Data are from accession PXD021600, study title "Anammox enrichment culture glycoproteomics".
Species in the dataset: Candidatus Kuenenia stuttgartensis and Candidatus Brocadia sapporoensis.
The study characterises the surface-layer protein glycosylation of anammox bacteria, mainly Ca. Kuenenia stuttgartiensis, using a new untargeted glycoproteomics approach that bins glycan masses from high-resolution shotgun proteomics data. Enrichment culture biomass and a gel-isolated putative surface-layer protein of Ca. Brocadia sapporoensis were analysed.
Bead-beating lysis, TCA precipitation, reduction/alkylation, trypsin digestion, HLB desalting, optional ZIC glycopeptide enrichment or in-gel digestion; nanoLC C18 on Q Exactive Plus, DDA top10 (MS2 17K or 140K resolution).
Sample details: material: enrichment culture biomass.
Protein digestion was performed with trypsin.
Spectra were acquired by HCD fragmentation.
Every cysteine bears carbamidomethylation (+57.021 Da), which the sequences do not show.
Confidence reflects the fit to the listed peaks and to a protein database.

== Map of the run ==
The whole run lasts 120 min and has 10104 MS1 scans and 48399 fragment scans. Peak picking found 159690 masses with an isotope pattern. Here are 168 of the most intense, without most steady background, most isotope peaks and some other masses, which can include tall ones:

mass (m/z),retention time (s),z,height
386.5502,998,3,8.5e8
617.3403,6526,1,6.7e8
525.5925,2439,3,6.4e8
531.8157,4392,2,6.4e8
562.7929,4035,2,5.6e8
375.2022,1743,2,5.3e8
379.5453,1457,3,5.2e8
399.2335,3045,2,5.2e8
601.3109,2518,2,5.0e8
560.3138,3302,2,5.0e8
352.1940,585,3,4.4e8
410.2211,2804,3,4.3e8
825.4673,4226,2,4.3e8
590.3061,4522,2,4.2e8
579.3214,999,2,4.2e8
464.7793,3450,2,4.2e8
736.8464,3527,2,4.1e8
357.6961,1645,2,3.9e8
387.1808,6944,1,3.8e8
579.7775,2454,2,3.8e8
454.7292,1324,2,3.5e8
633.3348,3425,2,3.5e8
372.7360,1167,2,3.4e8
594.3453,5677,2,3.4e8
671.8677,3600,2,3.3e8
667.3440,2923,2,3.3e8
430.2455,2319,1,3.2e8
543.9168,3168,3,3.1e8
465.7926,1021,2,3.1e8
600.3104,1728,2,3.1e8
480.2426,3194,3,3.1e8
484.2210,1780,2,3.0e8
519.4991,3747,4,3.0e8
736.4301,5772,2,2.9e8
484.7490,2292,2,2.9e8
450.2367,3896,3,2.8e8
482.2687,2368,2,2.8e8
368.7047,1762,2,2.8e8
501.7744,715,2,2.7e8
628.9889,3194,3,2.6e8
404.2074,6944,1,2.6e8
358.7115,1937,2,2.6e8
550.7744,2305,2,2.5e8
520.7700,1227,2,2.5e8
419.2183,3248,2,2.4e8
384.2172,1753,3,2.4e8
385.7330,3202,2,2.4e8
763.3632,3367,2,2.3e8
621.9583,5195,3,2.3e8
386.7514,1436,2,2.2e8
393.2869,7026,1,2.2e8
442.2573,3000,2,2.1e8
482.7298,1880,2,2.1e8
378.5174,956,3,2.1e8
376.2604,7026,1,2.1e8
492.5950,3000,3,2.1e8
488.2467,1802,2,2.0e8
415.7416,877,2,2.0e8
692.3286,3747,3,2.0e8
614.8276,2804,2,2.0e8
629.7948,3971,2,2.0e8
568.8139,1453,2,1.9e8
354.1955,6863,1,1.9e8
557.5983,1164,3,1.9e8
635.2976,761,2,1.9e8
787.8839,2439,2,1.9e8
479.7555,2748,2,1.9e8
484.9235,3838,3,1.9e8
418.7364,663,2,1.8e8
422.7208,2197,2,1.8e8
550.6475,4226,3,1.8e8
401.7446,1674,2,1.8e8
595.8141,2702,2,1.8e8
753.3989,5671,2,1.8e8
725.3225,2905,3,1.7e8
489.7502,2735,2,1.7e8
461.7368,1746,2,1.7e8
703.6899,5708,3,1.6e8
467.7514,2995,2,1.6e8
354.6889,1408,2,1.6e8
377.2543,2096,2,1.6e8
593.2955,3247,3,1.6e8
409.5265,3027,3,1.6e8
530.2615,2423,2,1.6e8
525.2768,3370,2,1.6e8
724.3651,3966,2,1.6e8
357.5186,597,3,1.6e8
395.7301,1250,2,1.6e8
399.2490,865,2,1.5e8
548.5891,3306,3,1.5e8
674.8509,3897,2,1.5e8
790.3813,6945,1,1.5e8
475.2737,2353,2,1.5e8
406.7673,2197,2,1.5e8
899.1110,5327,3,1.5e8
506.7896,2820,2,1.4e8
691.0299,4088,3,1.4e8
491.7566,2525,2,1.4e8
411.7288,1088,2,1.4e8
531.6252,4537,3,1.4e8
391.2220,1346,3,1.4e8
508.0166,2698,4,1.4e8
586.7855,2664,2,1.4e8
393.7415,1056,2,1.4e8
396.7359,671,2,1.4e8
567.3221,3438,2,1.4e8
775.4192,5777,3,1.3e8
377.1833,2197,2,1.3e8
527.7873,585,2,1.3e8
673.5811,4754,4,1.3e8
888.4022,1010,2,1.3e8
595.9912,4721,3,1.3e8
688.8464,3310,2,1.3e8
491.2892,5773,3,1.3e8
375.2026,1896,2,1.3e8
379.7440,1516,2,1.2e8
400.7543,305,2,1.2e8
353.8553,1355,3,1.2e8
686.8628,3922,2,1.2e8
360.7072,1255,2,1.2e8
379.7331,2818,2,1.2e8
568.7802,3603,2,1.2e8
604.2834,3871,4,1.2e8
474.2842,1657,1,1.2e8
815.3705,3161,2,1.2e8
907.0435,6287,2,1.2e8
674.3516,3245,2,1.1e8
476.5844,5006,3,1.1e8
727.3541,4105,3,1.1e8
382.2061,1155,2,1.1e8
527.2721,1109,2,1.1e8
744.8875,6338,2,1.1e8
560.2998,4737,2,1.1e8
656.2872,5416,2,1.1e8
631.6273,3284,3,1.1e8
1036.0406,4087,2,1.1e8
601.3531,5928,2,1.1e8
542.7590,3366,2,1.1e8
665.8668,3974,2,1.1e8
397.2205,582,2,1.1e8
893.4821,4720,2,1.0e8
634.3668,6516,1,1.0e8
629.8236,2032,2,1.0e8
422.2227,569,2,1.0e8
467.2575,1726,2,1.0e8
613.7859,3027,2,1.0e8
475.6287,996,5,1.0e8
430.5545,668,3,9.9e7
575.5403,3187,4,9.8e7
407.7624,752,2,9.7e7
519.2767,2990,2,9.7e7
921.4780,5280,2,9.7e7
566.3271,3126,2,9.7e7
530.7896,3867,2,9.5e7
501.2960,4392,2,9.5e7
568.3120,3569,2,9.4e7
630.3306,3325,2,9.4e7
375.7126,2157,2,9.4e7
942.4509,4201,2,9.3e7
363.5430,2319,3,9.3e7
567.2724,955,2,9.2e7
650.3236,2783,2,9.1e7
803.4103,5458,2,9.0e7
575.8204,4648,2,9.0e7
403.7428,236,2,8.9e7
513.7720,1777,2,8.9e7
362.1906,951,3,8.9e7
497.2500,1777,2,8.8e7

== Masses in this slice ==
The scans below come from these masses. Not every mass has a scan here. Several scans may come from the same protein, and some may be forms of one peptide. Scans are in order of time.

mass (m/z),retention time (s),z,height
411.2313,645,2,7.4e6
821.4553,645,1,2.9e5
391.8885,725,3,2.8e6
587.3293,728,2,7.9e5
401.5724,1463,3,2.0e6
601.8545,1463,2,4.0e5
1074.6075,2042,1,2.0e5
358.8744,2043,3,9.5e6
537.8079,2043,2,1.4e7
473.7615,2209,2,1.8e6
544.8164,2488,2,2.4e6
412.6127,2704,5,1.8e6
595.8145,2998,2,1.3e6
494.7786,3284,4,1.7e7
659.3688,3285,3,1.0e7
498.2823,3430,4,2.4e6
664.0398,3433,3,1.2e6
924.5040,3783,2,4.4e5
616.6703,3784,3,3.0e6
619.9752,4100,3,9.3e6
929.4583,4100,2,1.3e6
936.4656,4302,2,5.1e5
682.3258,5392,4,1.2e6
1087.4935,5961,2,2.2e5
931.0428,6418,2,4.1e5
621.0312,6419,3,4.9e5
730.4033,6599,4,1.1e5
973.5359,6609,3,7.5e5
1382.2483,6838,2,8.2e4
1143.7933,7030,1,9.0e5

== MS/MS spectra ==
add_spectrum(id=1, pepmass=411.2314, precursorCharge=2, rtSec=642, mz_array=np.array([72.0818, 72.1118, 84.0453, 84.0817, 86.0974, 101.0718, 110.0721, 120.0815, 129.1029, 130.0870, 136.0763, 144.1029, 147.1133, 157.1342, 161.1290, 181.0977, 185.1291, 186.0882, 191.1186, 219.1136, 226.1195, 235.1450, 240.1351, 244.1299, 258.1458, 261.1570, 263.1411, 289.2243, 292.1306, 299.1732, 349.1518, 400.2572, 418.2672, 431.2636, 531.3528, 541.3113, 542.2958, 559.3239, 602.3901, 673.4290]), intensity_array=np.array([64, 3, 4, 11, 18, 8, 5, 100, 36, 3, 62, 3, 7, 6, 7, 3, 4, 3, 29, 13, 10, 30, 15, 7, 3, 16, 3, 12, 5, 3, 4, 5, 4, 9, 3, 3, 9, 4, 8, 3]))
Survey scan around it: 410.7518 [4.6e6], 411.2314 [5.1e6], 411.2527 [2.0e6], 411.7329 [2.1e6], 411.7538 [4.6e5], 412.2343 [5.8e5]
Ions assigned:
  147.11 y1+ +K
  261.16 y2+ +N
  431.26 y4+ +GI
  559.32 y5+ +Q
  263.14 b2+ +VY
  129.10 y1-H2O+
  130.09 y1-NH3+
  244.13 y2-NH3+
  542.30 y5-NH3+
  235.15 a2+
  186.09 internal QG
  292.13 internal YQ
  299.17 internal QGI
  349.15 internal YQG
  72.08 immonium V
  84.05 immonium Q-NH3
  84.08 immonium K-NH3
  86.10 immonium L/I
  101.07 immonium Q
  136.08 immonium Y
ID: VYQGINK (0.98)
Protein: Putative hydroxylamine oxidoreductase hao (hao, Q1Q5N7, Kuenenia stuttgartiensis)

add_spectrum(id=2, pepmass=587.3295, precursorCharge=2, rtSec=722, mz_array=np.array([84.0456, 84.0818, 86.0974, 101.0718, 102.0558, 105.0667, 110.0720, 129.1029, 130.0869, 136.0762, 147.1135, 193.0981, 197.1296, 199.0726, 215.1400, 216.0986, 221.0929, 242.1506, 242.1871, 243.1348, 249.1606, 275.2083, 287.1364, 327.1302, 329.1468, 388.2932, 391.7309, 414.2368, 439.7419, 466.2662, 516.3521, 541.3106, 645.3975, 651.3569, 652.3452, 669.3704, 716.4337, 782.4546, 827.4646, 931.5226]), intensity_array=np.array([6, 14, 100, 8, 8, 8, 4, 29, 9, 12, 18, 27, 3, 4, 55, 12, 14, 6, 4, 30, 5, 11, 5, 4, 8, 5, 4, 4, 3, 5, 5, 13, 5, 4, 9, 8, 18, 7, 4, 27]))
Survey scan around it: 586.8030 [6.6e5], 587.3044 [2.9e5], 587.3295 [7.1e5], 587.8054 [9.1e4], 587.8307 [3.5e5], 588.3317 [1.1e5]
Ions assigned:
  147.11 y1+ +K
  275.21 y2+ +K
  388.29 y3+ +L
  516.35 y4+ +Q
  645.40 y5+ +E
  716.43 y6+ +A
  931.52 y8+ +SQ
  466.27 y8++
  243.13 b2+ +LE
  129.10 y1-H2O+
  130.09 y1-NH3+
  827.46 y7-NH3+
  414.24 y7-NH3++
  215.14 a2+
  216.10 internal SQ
  242.15 internal QL
  242.19 internal LK
  287.14 internal SQA
  329.15 internal QAE
  84.05 immonium E-H2O
  84.08 immonium K-NH3
  86.10 immonium L/I
  101.07 immonium Q
  102.06 immonium E
ID: LESQAEQLKK (0.99)
Protein: Putative hydroxylamine oxidoreductase hao (hao, Q1Q5N7, Kuenenia stuttgartiensis)

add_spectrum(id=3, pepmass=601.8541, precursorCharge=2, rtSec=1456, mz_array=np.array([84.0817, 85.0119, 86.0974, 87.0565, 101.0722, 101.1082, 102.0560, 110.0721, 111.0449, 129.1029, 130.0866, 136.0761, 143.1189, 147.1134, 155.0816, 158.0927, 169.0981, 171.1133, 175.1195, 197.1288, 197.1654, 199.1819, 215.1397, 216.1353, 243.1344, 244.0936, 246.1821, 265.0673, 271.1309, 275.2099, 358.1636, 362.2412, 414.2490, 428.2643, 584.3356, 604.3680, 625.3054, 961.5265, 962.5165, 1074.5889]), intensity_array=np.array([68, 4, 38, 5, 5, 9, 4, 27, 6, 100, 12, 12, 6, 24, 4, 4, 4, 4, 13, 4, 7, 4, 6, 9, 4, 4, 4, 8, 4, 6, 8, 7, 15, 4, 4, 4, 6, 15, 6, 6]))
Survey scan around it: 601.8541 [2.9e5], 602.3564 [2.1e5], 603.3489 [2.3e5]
Ions assigned:
  147.11 y1+ +K
  275.21 y2+ +K
  362.24 y3+ +S
  604.37 y5+ +LE
  961.53 y8+ +DEL
  129.10 y1-H2O+
  130.09 y1-NH3+
  101.11 a1+
  358.16 internal LDE
  84.08 immonium K-NH3
  86.10 immonium L/I
  102.06 immonium E
ID: KLDELLESKK (0.99)
Protein: Putative hydroxylamine oxidoreductase hao (hao, Q1Q5N7, Kuenenia stuttgartiensis)

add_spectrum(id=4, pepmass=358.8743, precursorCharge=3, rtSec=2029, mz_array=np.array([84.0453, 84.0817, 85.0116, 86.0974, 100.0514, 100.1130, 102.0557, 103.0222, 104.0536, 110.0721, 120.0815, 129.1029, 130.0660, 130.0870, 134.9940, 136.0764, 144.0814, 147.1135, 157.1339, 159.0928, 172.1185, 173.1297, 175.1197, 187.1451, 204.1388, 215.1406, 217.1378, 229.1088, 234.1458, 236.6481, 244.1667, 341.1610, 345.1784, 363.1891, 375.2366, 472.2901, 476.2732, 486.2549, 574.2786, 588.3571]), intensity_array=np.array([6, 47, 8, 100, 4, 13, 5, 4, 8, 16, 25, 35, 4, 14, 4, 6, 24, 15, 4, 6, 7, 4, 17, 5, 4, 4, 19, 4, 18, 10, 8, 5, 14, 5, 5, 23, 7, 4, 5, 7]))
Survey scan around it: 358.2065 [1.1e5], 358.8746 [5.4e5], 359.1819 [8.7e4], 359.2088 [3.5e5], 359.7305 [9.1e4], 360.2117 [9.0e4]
Relative to scan 3, the neutral mass is about 128.09 Da lighter. Recurring here: scan 3's y1+. Moved by the same mass: that scan's y3+ to 234.15 (y2+ here), y5+ to 476.27 (y4+ here).
Ions assigned:
  147.11 y1+ +K
  234.15 y2+ +S
  363.19 y3+ +E
  476.27 y4+ +L
  486.25 b4+
  129.10 y1-H2O+
  130.09 y1-NH3+
  345.18 y3-H2O+
  84.05 immonium E-H2O
  84.08 immonium K-NH3
  86.10 immonium L/I
  102.06 immonium E
ID: KLDELLESK (0.99)
Protein: Putative hydroxylamine oxidoreductase hao (hao, Q1Q5N7, Kuenenia stuttgartiensis)

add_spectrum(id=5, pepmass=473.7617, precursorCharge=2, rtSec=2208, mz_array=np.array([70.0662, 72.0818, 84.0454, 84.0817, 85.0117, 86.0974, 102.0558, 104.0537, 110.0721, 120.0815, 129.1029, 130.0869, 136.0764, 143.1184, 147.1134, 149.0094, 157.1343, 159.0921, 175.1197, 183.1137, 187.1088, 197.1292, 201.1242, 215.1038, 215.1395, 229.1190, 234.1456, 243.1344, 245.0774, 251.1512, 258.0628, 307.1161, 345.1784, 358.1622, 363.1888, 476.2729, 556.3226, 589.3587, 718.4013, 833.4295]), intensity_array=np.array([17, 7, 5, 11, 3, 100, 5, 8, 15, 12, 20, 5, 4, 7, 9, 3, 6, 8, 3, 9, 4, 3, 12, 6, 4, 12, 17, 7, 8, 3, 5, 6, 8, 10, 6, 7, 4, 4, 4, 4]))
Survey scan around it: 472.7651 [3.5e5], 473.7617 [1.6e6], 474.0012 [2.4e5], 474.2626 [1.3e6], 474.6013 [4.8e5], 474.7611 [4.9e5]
Relative to scan 4, the neutral mass is about 128.09 Da lighter. Recurring here: scan 4's y1+, y2+, y3+ and y4+. Moved by the same mass: scan 4's b4+ to 358.16 (b3+ here).
Ions assigned:
  147.11 y1+ +K
  234.15 y2+ +S
  363.19 y3+ +E
  476.27 y4+ +L
  589.36 y5+ +L
  718.40 y6+ +E
  833.43 y7+ +D
  229.12 b2+ +LD
  358.16 b3+ +E
  129.10 y1-H2O+
  130.09 y1-NH3+
  345.18 y3-H2O+
  201.12 a2+
  215.14 internal EL-CO
  243.13 internal EL
  245.08 internal DE
  84.05 immonium E-H2O
  84.08 immonium K-NH3
  86.10 immonium L/I
  102.06 immonium E
ID: LDELLESK (0.99)
Protein: Putative hydroxylamine oxidoreductase hao (hao, Q1Q5N7, Kuenenia stuttgartiensis)

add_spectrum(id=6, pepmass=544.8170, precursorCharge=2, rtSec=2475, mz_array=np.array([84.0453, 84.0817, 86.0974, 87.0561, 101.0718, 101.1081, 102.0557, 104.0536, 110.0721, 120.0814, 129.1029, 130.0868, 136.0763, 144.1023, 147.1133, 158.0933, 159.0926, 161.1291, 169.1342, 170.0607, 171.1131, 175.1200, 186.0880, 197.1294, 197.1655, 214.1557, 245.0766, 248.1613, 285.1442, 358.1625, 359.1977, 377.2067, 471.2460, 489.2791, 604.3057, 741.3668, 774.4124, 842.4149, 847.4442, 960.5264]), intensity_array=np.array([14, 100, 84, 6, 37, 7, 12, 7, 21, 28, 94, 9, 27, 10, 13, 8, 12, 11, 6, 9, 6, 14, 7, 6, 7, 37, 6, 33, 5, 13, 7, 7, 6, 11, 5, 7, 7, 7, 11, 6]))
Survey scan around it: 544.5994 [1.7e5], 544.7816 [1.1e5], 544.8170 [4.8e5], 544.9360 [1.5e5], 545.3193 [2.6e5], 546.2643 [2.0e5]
Ions assigned:
  161.13 y1+ +K(me)
  248.16 y2+ +S
  377.21 y3+ +E
  847.44 y7+
  960.53 y8+ +L
  144.10 y1-NH3+
  359.20 y3-H2O+
  101.11 a1+
  358.16 internal LDE
  471.25 internal LDEL
  84.05 immonium E-H2O
  84.08 immonium K-NH3
  86.10 immonium L/I
  102.06 immonium E
ID: KLDELLESK(me) (0.25); KLDELLE(me)SK (0.15)
Positional isomers that this scan does not fully resolve.
Protein: Putative hydroxylamine oxidoreductase hao (hao, Q1Q5N7, Kuenenia stuttgartiensis), if the peptide is right

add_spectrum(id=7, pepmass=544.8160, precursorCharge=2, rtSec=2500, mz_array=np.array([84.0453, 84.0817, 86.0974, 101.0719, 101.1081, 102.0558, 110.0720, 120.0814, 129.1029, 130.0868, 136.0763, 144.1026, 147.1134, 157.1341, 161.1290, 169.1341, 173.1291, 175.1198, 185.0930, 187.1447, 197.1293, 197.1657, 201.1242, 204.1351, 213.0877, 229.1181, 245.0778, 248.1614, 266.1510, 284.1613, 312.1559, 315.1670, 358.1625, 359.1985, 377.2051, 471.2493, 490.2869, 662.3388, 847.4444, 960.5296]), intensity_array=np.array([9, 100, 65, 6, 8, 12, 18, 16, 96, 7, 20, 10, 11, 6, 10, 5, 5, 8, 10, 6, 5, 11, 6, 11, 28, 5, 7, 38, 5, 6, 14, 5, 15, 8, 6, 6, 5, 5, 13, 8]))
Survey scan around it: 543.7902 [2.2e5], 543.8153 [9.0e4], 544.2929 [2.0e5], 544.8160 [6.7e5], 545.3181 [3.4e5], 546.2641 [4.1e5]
Ions assigned:
  161.13 y1+ +K(me)
  248.16 y2+ +S
  377.21 y3+ +E
  490.29 y4+ +L
  847.44 y7+ +DEL
  960.53 y8+ +L
  144.10 y1-NH3+
  101.11 a1+
  358.16 internal LDE
  471.25 internal LDEL
  84.05 immonium E-H2O
  84.08 immonium K-NH3
  86.10 immonium L/I
  102.06 immonium E
ID: KLDELLESK(me) (0.50); KLDELLE(me)SK (0.05)
Positional isomers that this scan does not fully resolve.
Protein: Putative hydroxylamine oxidoreductase hao (hao, Q1Q5N7, Kuenenia stuttgartiensis), if the peptide is right

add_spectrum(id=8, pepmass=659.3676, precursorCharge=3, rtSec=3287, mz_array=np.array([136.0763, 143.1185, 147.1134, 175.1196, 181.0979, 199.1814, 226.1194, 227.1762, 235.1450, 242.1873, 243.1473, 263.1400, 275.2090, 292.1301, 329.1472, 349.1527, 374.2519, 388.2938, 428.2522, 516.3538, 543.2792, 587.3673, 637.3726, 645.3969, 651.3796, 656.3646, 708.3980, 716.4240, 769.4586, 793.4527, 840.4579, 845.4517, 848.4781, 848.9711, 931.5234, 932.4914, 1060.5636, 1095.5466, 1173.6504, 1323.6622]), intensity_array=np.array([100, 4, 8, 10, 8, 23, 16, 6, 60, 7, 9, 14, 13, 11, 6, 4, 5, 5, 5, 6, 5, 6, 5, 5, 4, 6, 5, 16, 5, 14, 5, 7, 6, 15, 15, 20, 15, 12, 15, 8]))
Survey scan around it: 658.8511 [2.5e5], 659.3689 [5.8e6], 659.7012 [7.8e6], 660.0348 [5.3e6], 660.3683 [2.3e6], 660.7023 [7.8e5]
Against scan 2, this peptide measures about 802.44 Da heavier. Recurring here: scan 2's y1+, y2+, y3+, y4+, y5+ and y8+.
Ions assigned:
  147.11 y1+ +K
  275.21 y2+ +K
  388.29 y3+ +L
  516.35 y4+ +Q
  645.40 y5+ +E
  931.52 y8+ +SQA
  1060.56 y9+ +E
  1173.65 y10+ +L
  651.38 y11++ +K
  708.40 y12++ +N
  793.45 y14++ +GI
  263.14 b2+ +VY
  848.48 y15-H2O++
  848.97 y15-NH3++
  235.15 a2+
  242.19 internal KL
  243.15 internal NK
  292.13 internal YQ
  329.15 internal QAE
  349.15 internal YQG
  136.08 immonium Y
ID: VYQGINKLESQAEQLKK (0.99)
Protein: Putative hydroxylamine oxidoreductase hao (hao, Q1Q5N7, Kuenenia stuttgartiensis)
Likely interfering peptide: IIADKIDIYSEENVAKR [z=3] - y1+ 175.12, b2+ 227.18, y3+ 374.25, y5+ 587.37, y7+ 845.45, y9+ 1095.55, y11+ 1323.66

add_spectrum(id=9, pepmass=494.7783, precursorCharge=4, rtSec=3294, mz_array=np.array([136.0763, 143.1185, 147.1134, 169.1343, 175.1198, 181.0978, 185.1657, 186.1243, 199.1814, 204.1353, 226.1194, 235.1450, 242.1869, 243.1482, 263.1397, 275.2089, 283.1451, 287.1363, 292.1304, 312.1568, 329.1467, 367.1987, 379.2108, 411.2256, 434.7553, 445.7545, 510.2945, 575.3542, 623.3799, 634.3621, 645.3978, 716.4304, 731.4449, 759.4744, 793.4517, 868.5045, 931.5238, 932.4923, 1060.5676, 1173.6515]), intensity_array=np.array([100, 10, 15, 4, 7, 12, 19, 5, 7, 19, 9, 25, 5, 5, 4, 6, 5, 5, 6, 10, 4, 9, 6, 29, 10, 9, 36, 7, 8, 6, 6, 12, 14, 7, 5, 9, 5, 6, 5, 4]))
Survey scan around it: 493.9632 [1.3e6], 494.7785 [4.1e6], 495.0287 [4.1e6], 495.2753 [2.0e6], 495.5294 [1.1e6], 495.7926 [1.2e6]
Same neutral mass as scan 8, at another charge and at about the same time. The peaks in common include scan 8's b2+, y1+, y2+, y5+, y8+, y9+, y10+ and y14++.
Ions assigned:
  147.11 y1+ +K
  275.21 y2+ +K
  645.40 y5+ +EQL
  716.43 y6+ +A
  931.52 y8+ +SQ
  1060.57 y9+ +E
  1173.65 y10+ +L
  510.29 y13+++ +INK
  793.45 y14++ +G
  263.14 b2+ +VY
  235.15 a2+
  242.19 internal KL
  243.15 internal NK
  287.14 internal SQA
  292.13 internal YQ
  329.15 internal QAE
  136.08 immonium Y
ID: VYQGINKLESQAEQLKK (0.99)
Protein: Putative hydroxylamine oxidoreductase hao (hao, Q1Q5N7, Kuenenia stuttgartiensis)

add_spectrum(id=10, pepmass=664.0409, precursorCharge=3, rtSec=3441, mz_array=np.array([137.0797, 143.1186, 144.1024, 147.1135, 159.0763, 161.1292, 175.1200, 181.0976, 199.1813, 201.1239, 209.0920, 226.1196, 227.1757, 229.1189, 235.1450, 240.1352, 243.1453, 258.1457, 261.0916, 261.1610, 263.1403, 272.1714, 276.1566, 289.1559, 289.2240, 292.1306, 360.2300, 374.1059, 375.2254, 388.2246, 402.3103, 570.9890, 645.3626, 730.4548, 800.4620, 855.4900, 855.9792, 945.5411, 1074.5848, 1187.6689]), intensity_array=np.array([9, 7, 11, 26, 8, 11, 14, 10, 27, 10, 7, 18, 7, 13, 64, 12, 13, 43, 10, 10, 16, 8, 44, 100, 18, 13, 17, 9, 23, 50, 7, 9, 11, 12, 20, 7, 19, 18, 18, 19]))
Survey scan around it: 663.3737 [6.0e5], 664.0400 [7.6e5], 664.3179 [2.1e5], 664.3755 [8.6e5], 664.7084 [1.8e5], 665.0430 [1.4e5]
Against scan 9, the neutral mass is about 14.02 Da heavier. Recurring here: that scan's b2+. Moved by the same mass: that scan's y1+ to 161.13, y2+ to 289.22, y6+ to 730.45, y8+ to 945.54, y9+ to 1074.58.
Ions assigned:
  161.13 y1+ +K(me)
  289.22 y2+ +K
  402.31 y3+ +L
  730.45 y6+ +AEQ
  945.54 y8+ +SQ
  1074.58 y9+ +E
  1187.67 y10+ +L
  800.46 y14++
  263.14 b2+ +VY
  143.12 y1-H2O+
  144.10 y1-NH3+
  855.49 y15-H2O++
  855.98 y15-NH3++
  235.15 a2+
ID: VYQGINKLESQAEQLKK(me) (0.75); VYQGINKLESQAEQLK(me)K (0.15)
Positional isomers that this scan does not fully resolve.
Protein: Putative hydroxylamine oxidoreductase hao (hao, Q1Q5N7, Kuenenia stuttgartiensis)

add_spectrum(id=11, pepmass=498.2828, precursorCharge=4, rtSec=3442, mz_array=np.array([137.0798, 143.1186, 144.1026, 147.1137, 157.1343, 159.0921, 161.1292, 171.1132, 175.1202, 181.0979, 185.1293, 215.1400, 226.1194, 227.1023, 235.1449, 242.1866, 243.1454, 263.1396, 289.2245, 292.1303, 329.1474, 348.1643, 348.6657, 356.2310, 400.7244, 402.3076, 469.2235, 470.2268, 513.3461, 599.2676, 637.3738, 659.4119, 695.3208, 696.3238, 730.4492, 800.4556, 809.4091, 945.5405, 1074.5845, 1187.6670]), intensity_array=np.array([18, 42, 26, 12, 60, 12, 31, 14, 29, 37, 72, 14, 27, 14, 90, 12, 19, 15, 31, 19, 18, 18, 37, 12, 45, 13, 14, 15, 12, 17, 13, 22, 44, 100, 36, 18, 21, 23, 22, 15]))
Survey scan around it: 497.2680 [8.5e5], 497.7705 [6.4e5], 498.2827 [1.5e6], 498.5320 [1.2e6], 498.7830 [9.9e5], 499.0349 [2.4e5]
Ions assigned:
  147.11 y1+ +K
  289.22 y2+ +K(me)
  402.31 y3+ +L
  659.41 y5+ +EQ
  730.45 y6+ +A
  945.54 y8+ +SQ
  1074.58 y9+ +E
  1187.67 y10+ +L
  800.46 y14++
  263.14 b2+ +VY
  513.35 y4-NH3+
  235.14 a2+
  329.15 internal QAE
  356.23 internal INK
ID: VYQGINKLESQAEQLK(me)K (0.45); VYQGINKLESQAEQLKK(me) (0.45)
Positional isomers that this scan does not fully resolve.
Protein: Putative hydroxylamine oxidoreductase hao (hao, Q1Q5N7, Kuenenia stuttgartiensis)

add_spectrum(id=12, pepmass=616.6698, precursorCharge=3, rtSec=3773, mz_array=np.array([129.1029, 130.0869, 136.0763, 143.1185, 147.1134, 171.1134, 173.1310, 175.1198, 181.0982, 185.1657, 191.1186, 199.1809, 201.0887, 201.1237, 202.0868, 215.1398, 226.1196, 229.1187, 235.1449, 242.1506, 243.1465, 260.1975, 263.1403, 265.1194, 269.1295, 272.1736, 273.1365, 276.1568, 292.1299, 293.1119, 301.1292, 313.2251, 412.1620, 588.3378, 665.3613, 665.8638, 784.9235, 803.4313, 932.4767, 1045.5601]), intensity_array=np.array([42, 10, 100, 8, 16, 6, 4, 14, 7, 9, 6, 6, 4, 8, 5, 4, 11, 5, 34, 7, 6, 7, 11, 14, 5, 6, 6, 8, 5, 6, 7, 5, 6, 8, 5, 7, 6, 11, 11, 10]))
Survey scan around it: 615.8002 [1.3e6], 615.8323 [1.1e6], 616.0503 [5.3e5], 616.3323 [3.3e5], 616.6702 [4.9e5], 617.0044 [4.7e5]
Relative to scan 8, this peptide measures about 128.09 Da lighter. Shared peaks include scan 8's b2+ and y1+. Shifted by that mass: scan 8's y3+ to 260.20 (y2+ here), y9+ to 932.48 (y8+ here).
Ions assigned:
  147.11 y1+ +K
  260.20 y2+ +L
  588.34 y5+ +AEQ
  932.48 y8+ +ESQ
  263.14 b2+ +VY
  129.10 y1-H2O+
  130.09 y1-NH3+
  784.92 y14-NH3++
  235.14 a2+
  143.12 internal GI-CO
  171.11 internal GI
  201.09 internal AE
  242.15 internal QL
  243.15 internal NK
  292.13 internal YQ
  136.08 immonium Y
ID: VYQGINKLESQAEQLK (0.90)
Protein: Putative hydroxylamine oxidoreductase hao (hao, Q1Q5N7, Kuenenia stuttgartiensis)

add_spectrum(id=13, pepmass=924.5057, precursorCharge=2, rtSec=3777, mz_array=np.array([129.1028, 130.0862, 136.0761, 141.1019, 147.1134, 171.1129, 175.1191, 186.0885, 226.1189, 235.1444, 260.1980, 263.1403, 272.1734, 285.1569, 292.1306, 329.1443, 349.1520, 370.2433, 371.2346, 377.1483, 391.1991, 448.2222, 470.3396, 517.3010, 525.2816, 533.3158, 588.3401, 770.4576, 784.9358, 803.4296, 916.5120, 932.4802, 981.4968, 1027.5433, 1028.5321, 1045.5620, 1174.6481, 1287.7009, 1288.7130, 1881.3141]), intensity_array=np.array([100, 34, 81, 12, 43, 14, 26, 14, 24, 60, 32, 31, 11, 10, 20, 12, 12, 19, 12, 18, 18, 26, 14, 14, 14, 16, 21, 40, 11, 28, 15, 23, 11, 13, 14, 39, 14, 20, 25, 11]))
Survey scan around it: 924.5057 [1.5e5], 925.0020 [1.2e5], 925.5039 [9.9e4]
The same neutral mass as scan 12, in a different charge state and at about the same time. The peaks in common include scan 12's b2+, y1+, y2+, y5+ and y8+.
Ions assigned:
  147.11 y1+ +K
  260.20 y2+ +L
  517.30 y4+ +EQ
  588.34 y5+ +A
  932.48 y8+ +ESQ
  1287.70 y11+ +NKL
  263.14 b2+ +VY
  391.20 b3+ +Q
  448.22 b4+ +G
  803.43 b7+ +INK
  916.51 b8+ +L
  1045.56 b9+ +E
  129.10 y1-H2O+
  130.09 y1-NH3+
  371.23 y3-NH3+
  1027.54 b9-H2O+
  1028.53 b9-NH3+
  235.14 a2+
  171.11 internal GI
  186.09 internal QG
  285.16 internal GIN
  292.13 internal YQ
  329.14 internal QAE
  349.15 internal YQG
  136.08 immonium Y
  1288.71 y11+ iso1
ID: VYQGINKLESQAEQLK (0.99)
Protein: Putative hydroxylamine oxidoreductase hao (hao, Q1Q5N7, Kuenenia stuttgartiensis)

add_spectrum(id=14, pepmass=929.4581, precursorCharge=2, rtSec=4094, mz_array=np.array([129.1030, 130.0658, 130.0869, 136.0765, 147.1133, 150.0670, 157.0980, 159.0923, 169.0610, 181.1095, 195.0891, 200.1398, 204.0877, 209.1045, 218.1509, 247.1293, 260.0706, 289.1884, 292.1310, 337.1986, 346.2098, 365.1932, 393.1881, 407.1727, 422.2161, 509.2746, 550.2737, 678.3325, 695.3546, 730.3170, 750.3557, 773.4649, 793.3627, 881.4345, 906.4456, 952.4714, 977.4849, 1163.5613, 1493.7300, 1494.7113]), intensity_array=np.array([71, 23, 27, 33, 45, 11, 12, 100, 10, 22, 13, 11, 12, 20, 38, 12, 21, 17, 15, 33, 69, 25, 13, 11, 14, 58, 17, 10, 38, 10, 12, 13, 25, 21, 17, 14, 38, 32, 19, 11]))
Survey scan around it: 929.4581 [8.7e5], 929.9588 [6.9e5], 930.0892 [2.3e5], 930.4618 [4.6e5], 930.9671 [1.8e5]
Ions assigned:
  147.11 y1+ +K
  218.15 y2+ +A
  289.19 y3+ +A
  346.21 y4+ +G
  509.27 y5+ +Y
  695.35 y6+ +W
  881.43 y7+ +W
  952.47 y8+ +A
  1493.73 y13+
  157.10 b2+ +GV
  365.19 b4+ +AH
  422.22 b5+ +G
  550.27 b6+ +Q
  678.33 b7+ +Q
  793.36 b8+ +D
  906.45 b9+ +I
  977.48 b10+ +A
  1163.56 b11+ +W
  130.09 y1-NH3+
  129.10 a2+
  200.14 a3+
  337.20 a4+
  181.11 internal AH-CO
  195.09 internal HG
  209.10 internal AH
  292.13 internal YGA
  407.17 internal WYG
  136.08 immonium Y
  159.09 immonium W
ID: GVAHGQQDIAWWYGAAK (0.99)
Protein: Putative hydroxylamine oxidoreductase hao (hao, Q1Q5N7, Kuenenia stuttgartiensis)

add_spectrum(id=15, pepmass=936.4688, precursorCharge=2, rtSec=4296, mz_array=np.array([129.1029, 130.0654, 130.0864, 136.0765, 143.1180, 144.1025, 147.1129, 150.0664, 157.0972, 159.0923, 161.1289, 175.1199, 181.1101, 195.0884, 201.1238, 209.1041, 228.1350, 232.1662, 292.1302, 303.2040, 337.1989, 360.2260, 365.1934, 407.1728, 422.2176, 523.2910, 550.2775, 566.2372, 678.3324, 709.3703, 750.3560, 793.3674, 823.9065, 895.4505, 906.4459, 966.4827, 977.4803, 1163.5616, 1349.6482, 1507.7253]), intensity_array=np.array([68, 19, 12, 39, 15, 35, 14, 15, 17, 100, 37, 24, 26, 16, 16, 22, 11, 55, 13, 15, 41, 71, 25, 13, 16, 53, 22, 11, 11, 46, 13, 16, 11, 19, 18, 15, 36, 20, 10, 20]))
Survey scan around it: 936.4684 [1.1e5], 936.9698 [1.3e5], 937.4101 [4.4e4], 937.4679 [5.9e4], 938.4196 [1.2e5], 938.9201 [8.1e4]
Ions assigned: none made
ID: unknown

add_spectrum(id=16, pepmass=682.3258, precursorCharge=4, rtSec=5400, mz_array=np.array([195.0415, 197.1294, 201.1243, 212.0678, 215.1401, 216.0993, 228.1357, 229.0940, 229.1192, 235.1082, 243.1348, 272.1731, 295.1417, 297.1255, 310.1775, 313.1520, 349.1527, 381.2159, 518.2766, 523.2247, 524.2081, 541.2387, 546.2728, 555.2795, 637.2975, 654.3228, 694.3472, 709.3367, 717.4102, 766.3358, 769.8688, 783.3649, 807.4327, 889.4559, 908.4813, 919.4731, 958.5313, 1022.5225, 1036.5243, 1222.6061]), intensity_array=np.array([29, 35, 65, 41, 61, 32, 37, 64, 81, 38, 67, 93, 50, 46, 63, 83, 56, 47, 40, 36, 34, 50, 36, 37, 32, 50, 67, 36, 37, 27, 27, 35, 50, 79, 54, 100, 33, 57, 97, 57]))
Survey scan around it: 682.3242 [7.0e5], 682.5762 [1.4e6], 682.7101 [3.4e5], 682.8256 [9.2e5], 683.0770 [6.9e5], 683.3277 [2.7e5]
Ions assigned:
  310.18 y2+ +YK
  381.22 y3+ +A
  518.28 y4+ +H
  717.41 y6+ +KA
  889.46 y8+ +GD
  1036.52 y9+ +F
  1222.61 y10+ +W
  769.87 y13++ +ANM
  229.09 b2+ +NN
  541.24 b5+ +PSQ
  654.32 b6+ +I
  783.36 b7+ +E
  212.07 b2-NH3+
  523.22 b5-H2O+
  524.21 b5-NH3+
  637.30 b6-NH3+
  766.34 b7-NH3+
  295.14 internal PSQ-H2O
  313.15 internal PSQ
  349.15 internal YAN
  555.28 internal PSQIE
ID: NNPSQIELEYANMWFGDKAHAYK (0.99)
Protein: Putative hydroxylamine oxidoreductase hao (hao, Q1Q5N7, Kuenenia stuttgartiensis)

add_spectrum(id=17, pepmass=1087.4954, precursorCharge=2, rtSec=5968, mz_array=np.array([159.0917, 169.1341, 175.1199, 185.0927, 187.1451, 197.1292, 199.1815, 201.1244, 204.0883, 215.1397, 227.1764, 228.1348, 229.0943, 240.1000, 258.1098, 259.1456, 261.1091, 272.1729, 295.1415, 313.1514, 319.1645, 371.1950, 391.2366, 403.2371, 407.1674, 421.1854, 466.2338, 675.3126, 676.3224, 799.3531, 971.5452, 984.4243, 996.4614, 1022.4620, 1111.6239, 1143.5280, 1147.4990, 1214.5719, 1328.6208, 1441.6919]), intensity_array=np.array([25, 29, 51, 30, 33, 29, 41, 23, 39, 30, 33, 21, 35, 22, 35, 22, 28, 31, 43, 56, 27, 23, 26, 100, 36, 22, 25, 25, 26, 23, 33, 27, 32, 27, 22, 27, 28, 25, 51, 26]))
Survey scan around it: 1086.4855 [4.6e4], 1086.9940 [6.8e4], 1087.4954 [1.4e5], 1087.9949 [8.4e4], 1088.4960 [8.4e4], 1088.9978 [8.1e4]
Ions assigned:
  319.16 y3+ +GDK
  466.23 y4+ +F
  799.35 y6+ +M(ox)W
  984.42 y8+ +AN
  1147.50 y9+ +Y
  229.09 b2+ +NN
  159.09 immonium W
ID: NNPSQIELEYANM(ox)WFGDK as its M+2 isotope (0.60); NNPSQIELEYANMW(ox)FGDK as its M+2 isotope (0.20)
Positional isomers that this scan does not fully resolve.
Protein: Putative hydroxylamine oxidoreductase hao (hao, Q1Q5N7, Kuenenia stuttgartiensis), if the peptide is right

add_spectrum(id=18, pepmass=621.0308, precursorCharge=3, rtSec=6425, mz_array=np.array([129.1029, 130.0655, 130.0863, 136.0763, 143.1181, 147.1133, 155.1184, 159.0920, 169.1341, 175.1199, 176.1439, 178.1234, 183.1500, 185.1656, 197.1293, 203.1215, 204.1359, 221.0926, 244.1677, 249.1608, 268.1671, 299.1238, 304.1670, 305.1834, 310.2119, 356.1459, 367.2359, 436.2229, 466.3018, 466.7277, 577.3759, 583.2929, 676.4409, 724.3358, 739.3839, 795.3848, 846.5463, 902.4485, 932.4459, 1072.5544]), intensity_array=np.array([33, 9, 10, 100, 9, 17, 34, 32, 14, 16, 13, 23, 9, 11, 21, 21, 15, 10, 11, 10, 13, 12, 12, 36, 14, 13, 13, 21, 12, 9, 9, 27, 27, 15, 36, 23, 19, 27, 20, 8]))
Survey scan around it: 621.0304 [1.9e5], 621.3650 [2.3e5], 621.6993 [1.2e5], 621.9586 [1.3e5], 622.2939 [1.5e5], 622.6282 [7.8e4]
Ions assigned:
  147.11 y1+ +K
  204.14 y2+ +G
  305.18 y3+ +T
  436.22 y4+ +M
  583.29 y5+ +F
  739.38 y7+ +GV
  902.45 y8+ +Y
  1072.55 y10+ +GL
  197.13 b2+ +VP
  466.30 b5+ +VIG
  676.44 b7+ +PI
  846.55 b9+ +LG
  129.10 y1-H2O+
  130.09 y1-NH3+
  169.13 a2+
  221.09 internal YG
  268.17 internal IGP
  304.17 internal GVF
  310.21 internal PVI
  367.24 internal PVIG
  577.38 internal PVIGPI
  136.08 immonium Y
ID: VPVIGPILGLYGVFMTGK (0.99)
Protein: Putative hydroxylamine oxidoreductase hao (hao, Q1Q5N7, Kuenenia stuttgartiensis)

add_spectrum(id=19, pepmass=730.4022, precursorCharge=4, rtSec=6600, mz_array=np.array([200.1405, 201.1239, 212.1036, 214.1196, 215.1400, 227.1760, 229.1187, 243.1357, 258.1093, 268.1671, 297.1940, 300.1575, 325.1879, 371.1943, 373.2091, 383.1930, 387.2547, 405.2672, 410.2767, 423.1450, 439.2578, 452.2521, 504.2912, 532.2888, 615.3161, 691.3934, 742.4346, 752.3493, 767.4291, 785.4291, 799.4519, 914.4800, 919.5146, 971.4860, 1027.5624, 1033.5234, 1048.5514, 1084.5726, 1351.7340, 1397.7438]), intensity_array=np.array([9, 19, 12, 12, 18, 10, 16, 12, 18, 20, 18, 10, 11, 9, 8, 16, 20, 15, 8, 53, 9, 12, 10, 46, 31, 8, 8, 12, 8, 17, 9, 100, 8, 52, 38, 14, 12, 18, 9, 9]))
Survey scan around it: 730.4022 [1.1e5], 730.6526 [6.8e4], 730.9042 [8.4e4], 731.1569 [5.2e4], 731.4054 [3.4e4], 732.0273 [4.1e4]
Ions assigned:
  452.25 y4+
  615.32 y5+ +Y
  785.43 y7+ +AV
  971.49 y9+ +GE
  1084.57 y10+ +L
  1351.73 y13+ +PGL
  532.29 b4+
  742.43 b6+ +PL
  799.45 b7+ +G
  914.48 b8+ +D
  1027.56 b9+ +I
  1397.74 b13+
  201.12 internal DI-CO
  212.10 internal GPG
  227.18 internal IL
  229.12 internal DI
  258.11 internal ADA
  268.17 internal PLG
  300.16 internal LAD
  325.19 internal LGPG
  371.19 internal LADA
  383.19 internal PLGD
ID: RDIFPLGDILADALGPGLLGEAVYSAFK (0.90)
Protein: Putative hydroxylamine oxidoreductase hao (hao, Q1Q5N7, Kuenenia stuttgartiensis)

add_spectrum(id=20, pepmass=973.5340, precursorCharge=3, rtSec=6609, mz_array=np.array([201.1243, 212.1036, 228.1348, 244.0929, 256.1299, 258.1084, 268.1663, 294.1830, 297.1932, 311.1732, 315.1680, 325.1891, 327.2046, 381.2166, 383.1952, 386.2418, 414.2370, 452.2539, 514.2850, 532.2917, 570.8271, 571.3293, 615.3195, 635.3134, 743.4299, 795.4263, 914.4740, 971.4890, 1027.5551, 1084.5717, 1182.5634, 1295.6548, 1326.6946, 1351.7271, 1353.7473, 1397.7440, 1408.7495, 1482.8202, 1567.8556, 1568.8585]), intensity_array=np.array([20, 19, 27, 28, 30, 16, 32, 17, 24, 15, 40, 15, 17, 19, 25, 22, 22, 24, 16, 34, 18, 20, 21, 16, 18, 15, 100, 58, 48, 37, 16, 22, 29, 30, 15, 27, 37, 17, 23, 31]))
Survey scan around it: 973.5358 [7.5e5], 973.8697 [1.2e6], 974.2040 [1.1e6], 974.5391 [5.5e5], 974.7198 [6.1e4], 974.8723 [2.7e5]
The same neutral mass as scan 19, in a different charge state and at about the same time. The peaks in common include that scan's b8+, b9+, b13+, y4+, y5+, y9+, y10+ and y13+.
Ions assigned:
  294.18 y2+ +FK
  452.25 y4+ +SA
  615.32 y5+ +Y
  971.49 y9+
  1084.57 y10+ +L
  1351.73 y13+ +PGL
  1408.75 y14+ +G
  532.29 b4+
  315.17 b5++ +P
  914.47 b8+ +LGD
  1027.56 b9+ +I
  514.29 b9++
  570.83 b10++ +L
  1326.69 b12+ +AD
  1397.74 b13+ +A
  1567.86 b15+ +LG
  212.10 internal GPG
  258.11 internal ADA
  268.17 internal PLG
  325.19 internal LGPG
  383.20 internal PLGD
  571.33 b10++ iso1
  1568.86 b15+ iso1
ID: RDIFPLGDILADALGPGLLGEAVYSAFK (0.98)
Protein: Putative hydroxylamine oxidoreductase hao (hao, Q1Q5N7, Kuenenia stuttgartiensis)

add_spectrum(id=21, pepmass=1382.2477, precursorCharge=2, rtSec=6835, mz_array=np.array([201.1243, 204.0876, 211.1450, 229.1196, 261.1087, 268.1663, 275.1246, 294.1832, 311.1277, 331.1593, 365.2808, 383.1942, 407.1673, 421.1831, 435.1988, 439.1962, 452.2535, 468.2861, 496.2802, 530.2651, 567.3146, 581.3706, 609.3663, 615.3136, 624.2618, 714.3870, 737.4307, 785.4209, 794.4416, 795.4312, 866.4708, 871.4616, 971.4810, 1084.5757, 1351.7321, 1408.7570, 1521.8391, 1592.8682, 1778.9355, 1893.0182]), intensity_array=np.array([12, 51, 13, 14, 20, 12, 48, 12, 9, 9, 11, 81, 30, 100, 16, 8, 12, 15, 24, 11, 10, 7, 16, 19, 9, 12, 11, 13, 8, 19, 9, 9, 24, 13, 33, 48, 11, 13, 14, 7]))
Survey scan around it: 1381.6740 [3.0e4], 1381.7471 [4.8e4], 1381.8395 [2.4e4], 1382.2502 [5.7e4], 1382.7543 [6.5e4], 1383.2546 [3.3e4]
Ions assigned:
  294.18 y2+ +FK
  452.25 y4+ +SA
  615.31 y5+ +Y
  714.39 y6+ +V
  785.42 y7+ +A
  971.48 y9+ +GE
  1084.58 y10+ +L
  1351.73 y13+ +PGL
  1408.76 y14+ +G
  1521.84 y15+ +L
  1592.87 y16+ +A
  1778.94 y18+ +AD
  229.12 b2+ +DI
  871.46 b8+
  201.12 a2+
  268.17 internal PLG
  383.19 internal PLGD
  496.28 internal PLGDI
  567.31 internal PGLLGE
  609.37 internal PLGDIL
ID: DIFPLGDILADALGPGLLGEAVYSAFK as its M+1 isotope (0.99)
Protein: Putative hydroxylamine oxidoreductase hao (hao, Q1Q5N7, Kuenenia stuttgartiensis)

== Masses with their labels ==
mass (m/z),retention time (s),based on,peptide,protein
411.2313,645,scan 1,VYQGINK,hao
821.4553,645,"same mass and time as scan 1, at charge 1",VYQGINK,hao
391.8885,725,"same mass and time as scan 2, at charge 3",LESQAEQLKK,hao
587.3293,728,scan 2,LESQAEQLKK,hao
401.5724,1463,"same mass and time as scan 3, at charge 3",KLDELLESKK,hao
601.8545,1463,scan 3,KLDELLESKK,hao
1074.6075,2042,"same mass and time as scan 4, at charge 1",KLDELLESK,hao
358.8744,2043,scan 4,KLDELLESK,hao
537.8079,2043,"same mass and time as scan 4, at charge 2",KLDELLESK,hao
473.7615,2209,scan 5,LDELLESK,hao
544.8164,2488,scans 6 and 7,KLDELLESK(me) (only a guess),"hao, if the peptide is right"
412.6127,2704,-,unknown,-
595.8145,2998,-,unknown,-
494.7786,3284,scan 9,VYQGINKLESQAEQLKK,hao
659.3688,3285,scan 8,VYQGINKLESQAEQLKK,hao
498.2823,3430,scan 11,VYQGINKLESQAEQLK(me)K (site uncertain),hao
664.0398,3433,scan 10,VYQGINKLESQAEQLKK(me) (site uncertain),hao
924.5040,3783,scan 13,VYQGINKLESQAEQLK,hao
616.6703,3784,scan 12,VYQGINKLESQAEQLK,hao
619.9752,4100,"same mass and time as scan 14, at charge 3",GVAHGQQDIAWWYGAAK,hao
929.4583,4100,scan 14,GVAHGQQDIAWWYGAAK,hao
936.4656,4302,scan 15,unknown,-
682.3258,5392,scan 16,NNPSQIELEYANMWFGDKAHAYK,hao
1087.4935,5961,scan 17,NNPSQIELEYANM(ox)WFGDK as its M+2 isotope (uncertain),"hao, if the peptide is right"
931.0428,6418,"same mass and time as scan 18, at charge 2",VPVIGPILGLYGVFMTGK,hao
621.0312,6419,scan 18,VPVIGPILGLYGVFMTGK,hao
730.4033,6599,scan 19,RDIFPLGDILADALGPGLLGEAVYSAFK,hao
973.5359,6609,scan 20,RDIFPLGDILADALGPGLLGEAVYSAFK,hao
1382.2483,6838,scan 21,DIFPLGDILADALGPGLLGEAVYSAFK as its M+1 isotope,hao
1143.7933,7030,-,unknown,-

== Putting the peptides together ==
- Scans 1, 2, 3, 4, 5, 8, 9, 10, 11, 12, 13, 14, 16, 18, 19, 20 and 21: 12 peptides of Putative hydroxylamine oxidoreductase hao (hao, Q1Q5N7, Kuenenia stuttgartiensis). These scans cover residues 431-458, 464-538 and 541-550 of its 584 residues. Scans 6, 7 and 17 may belong here too.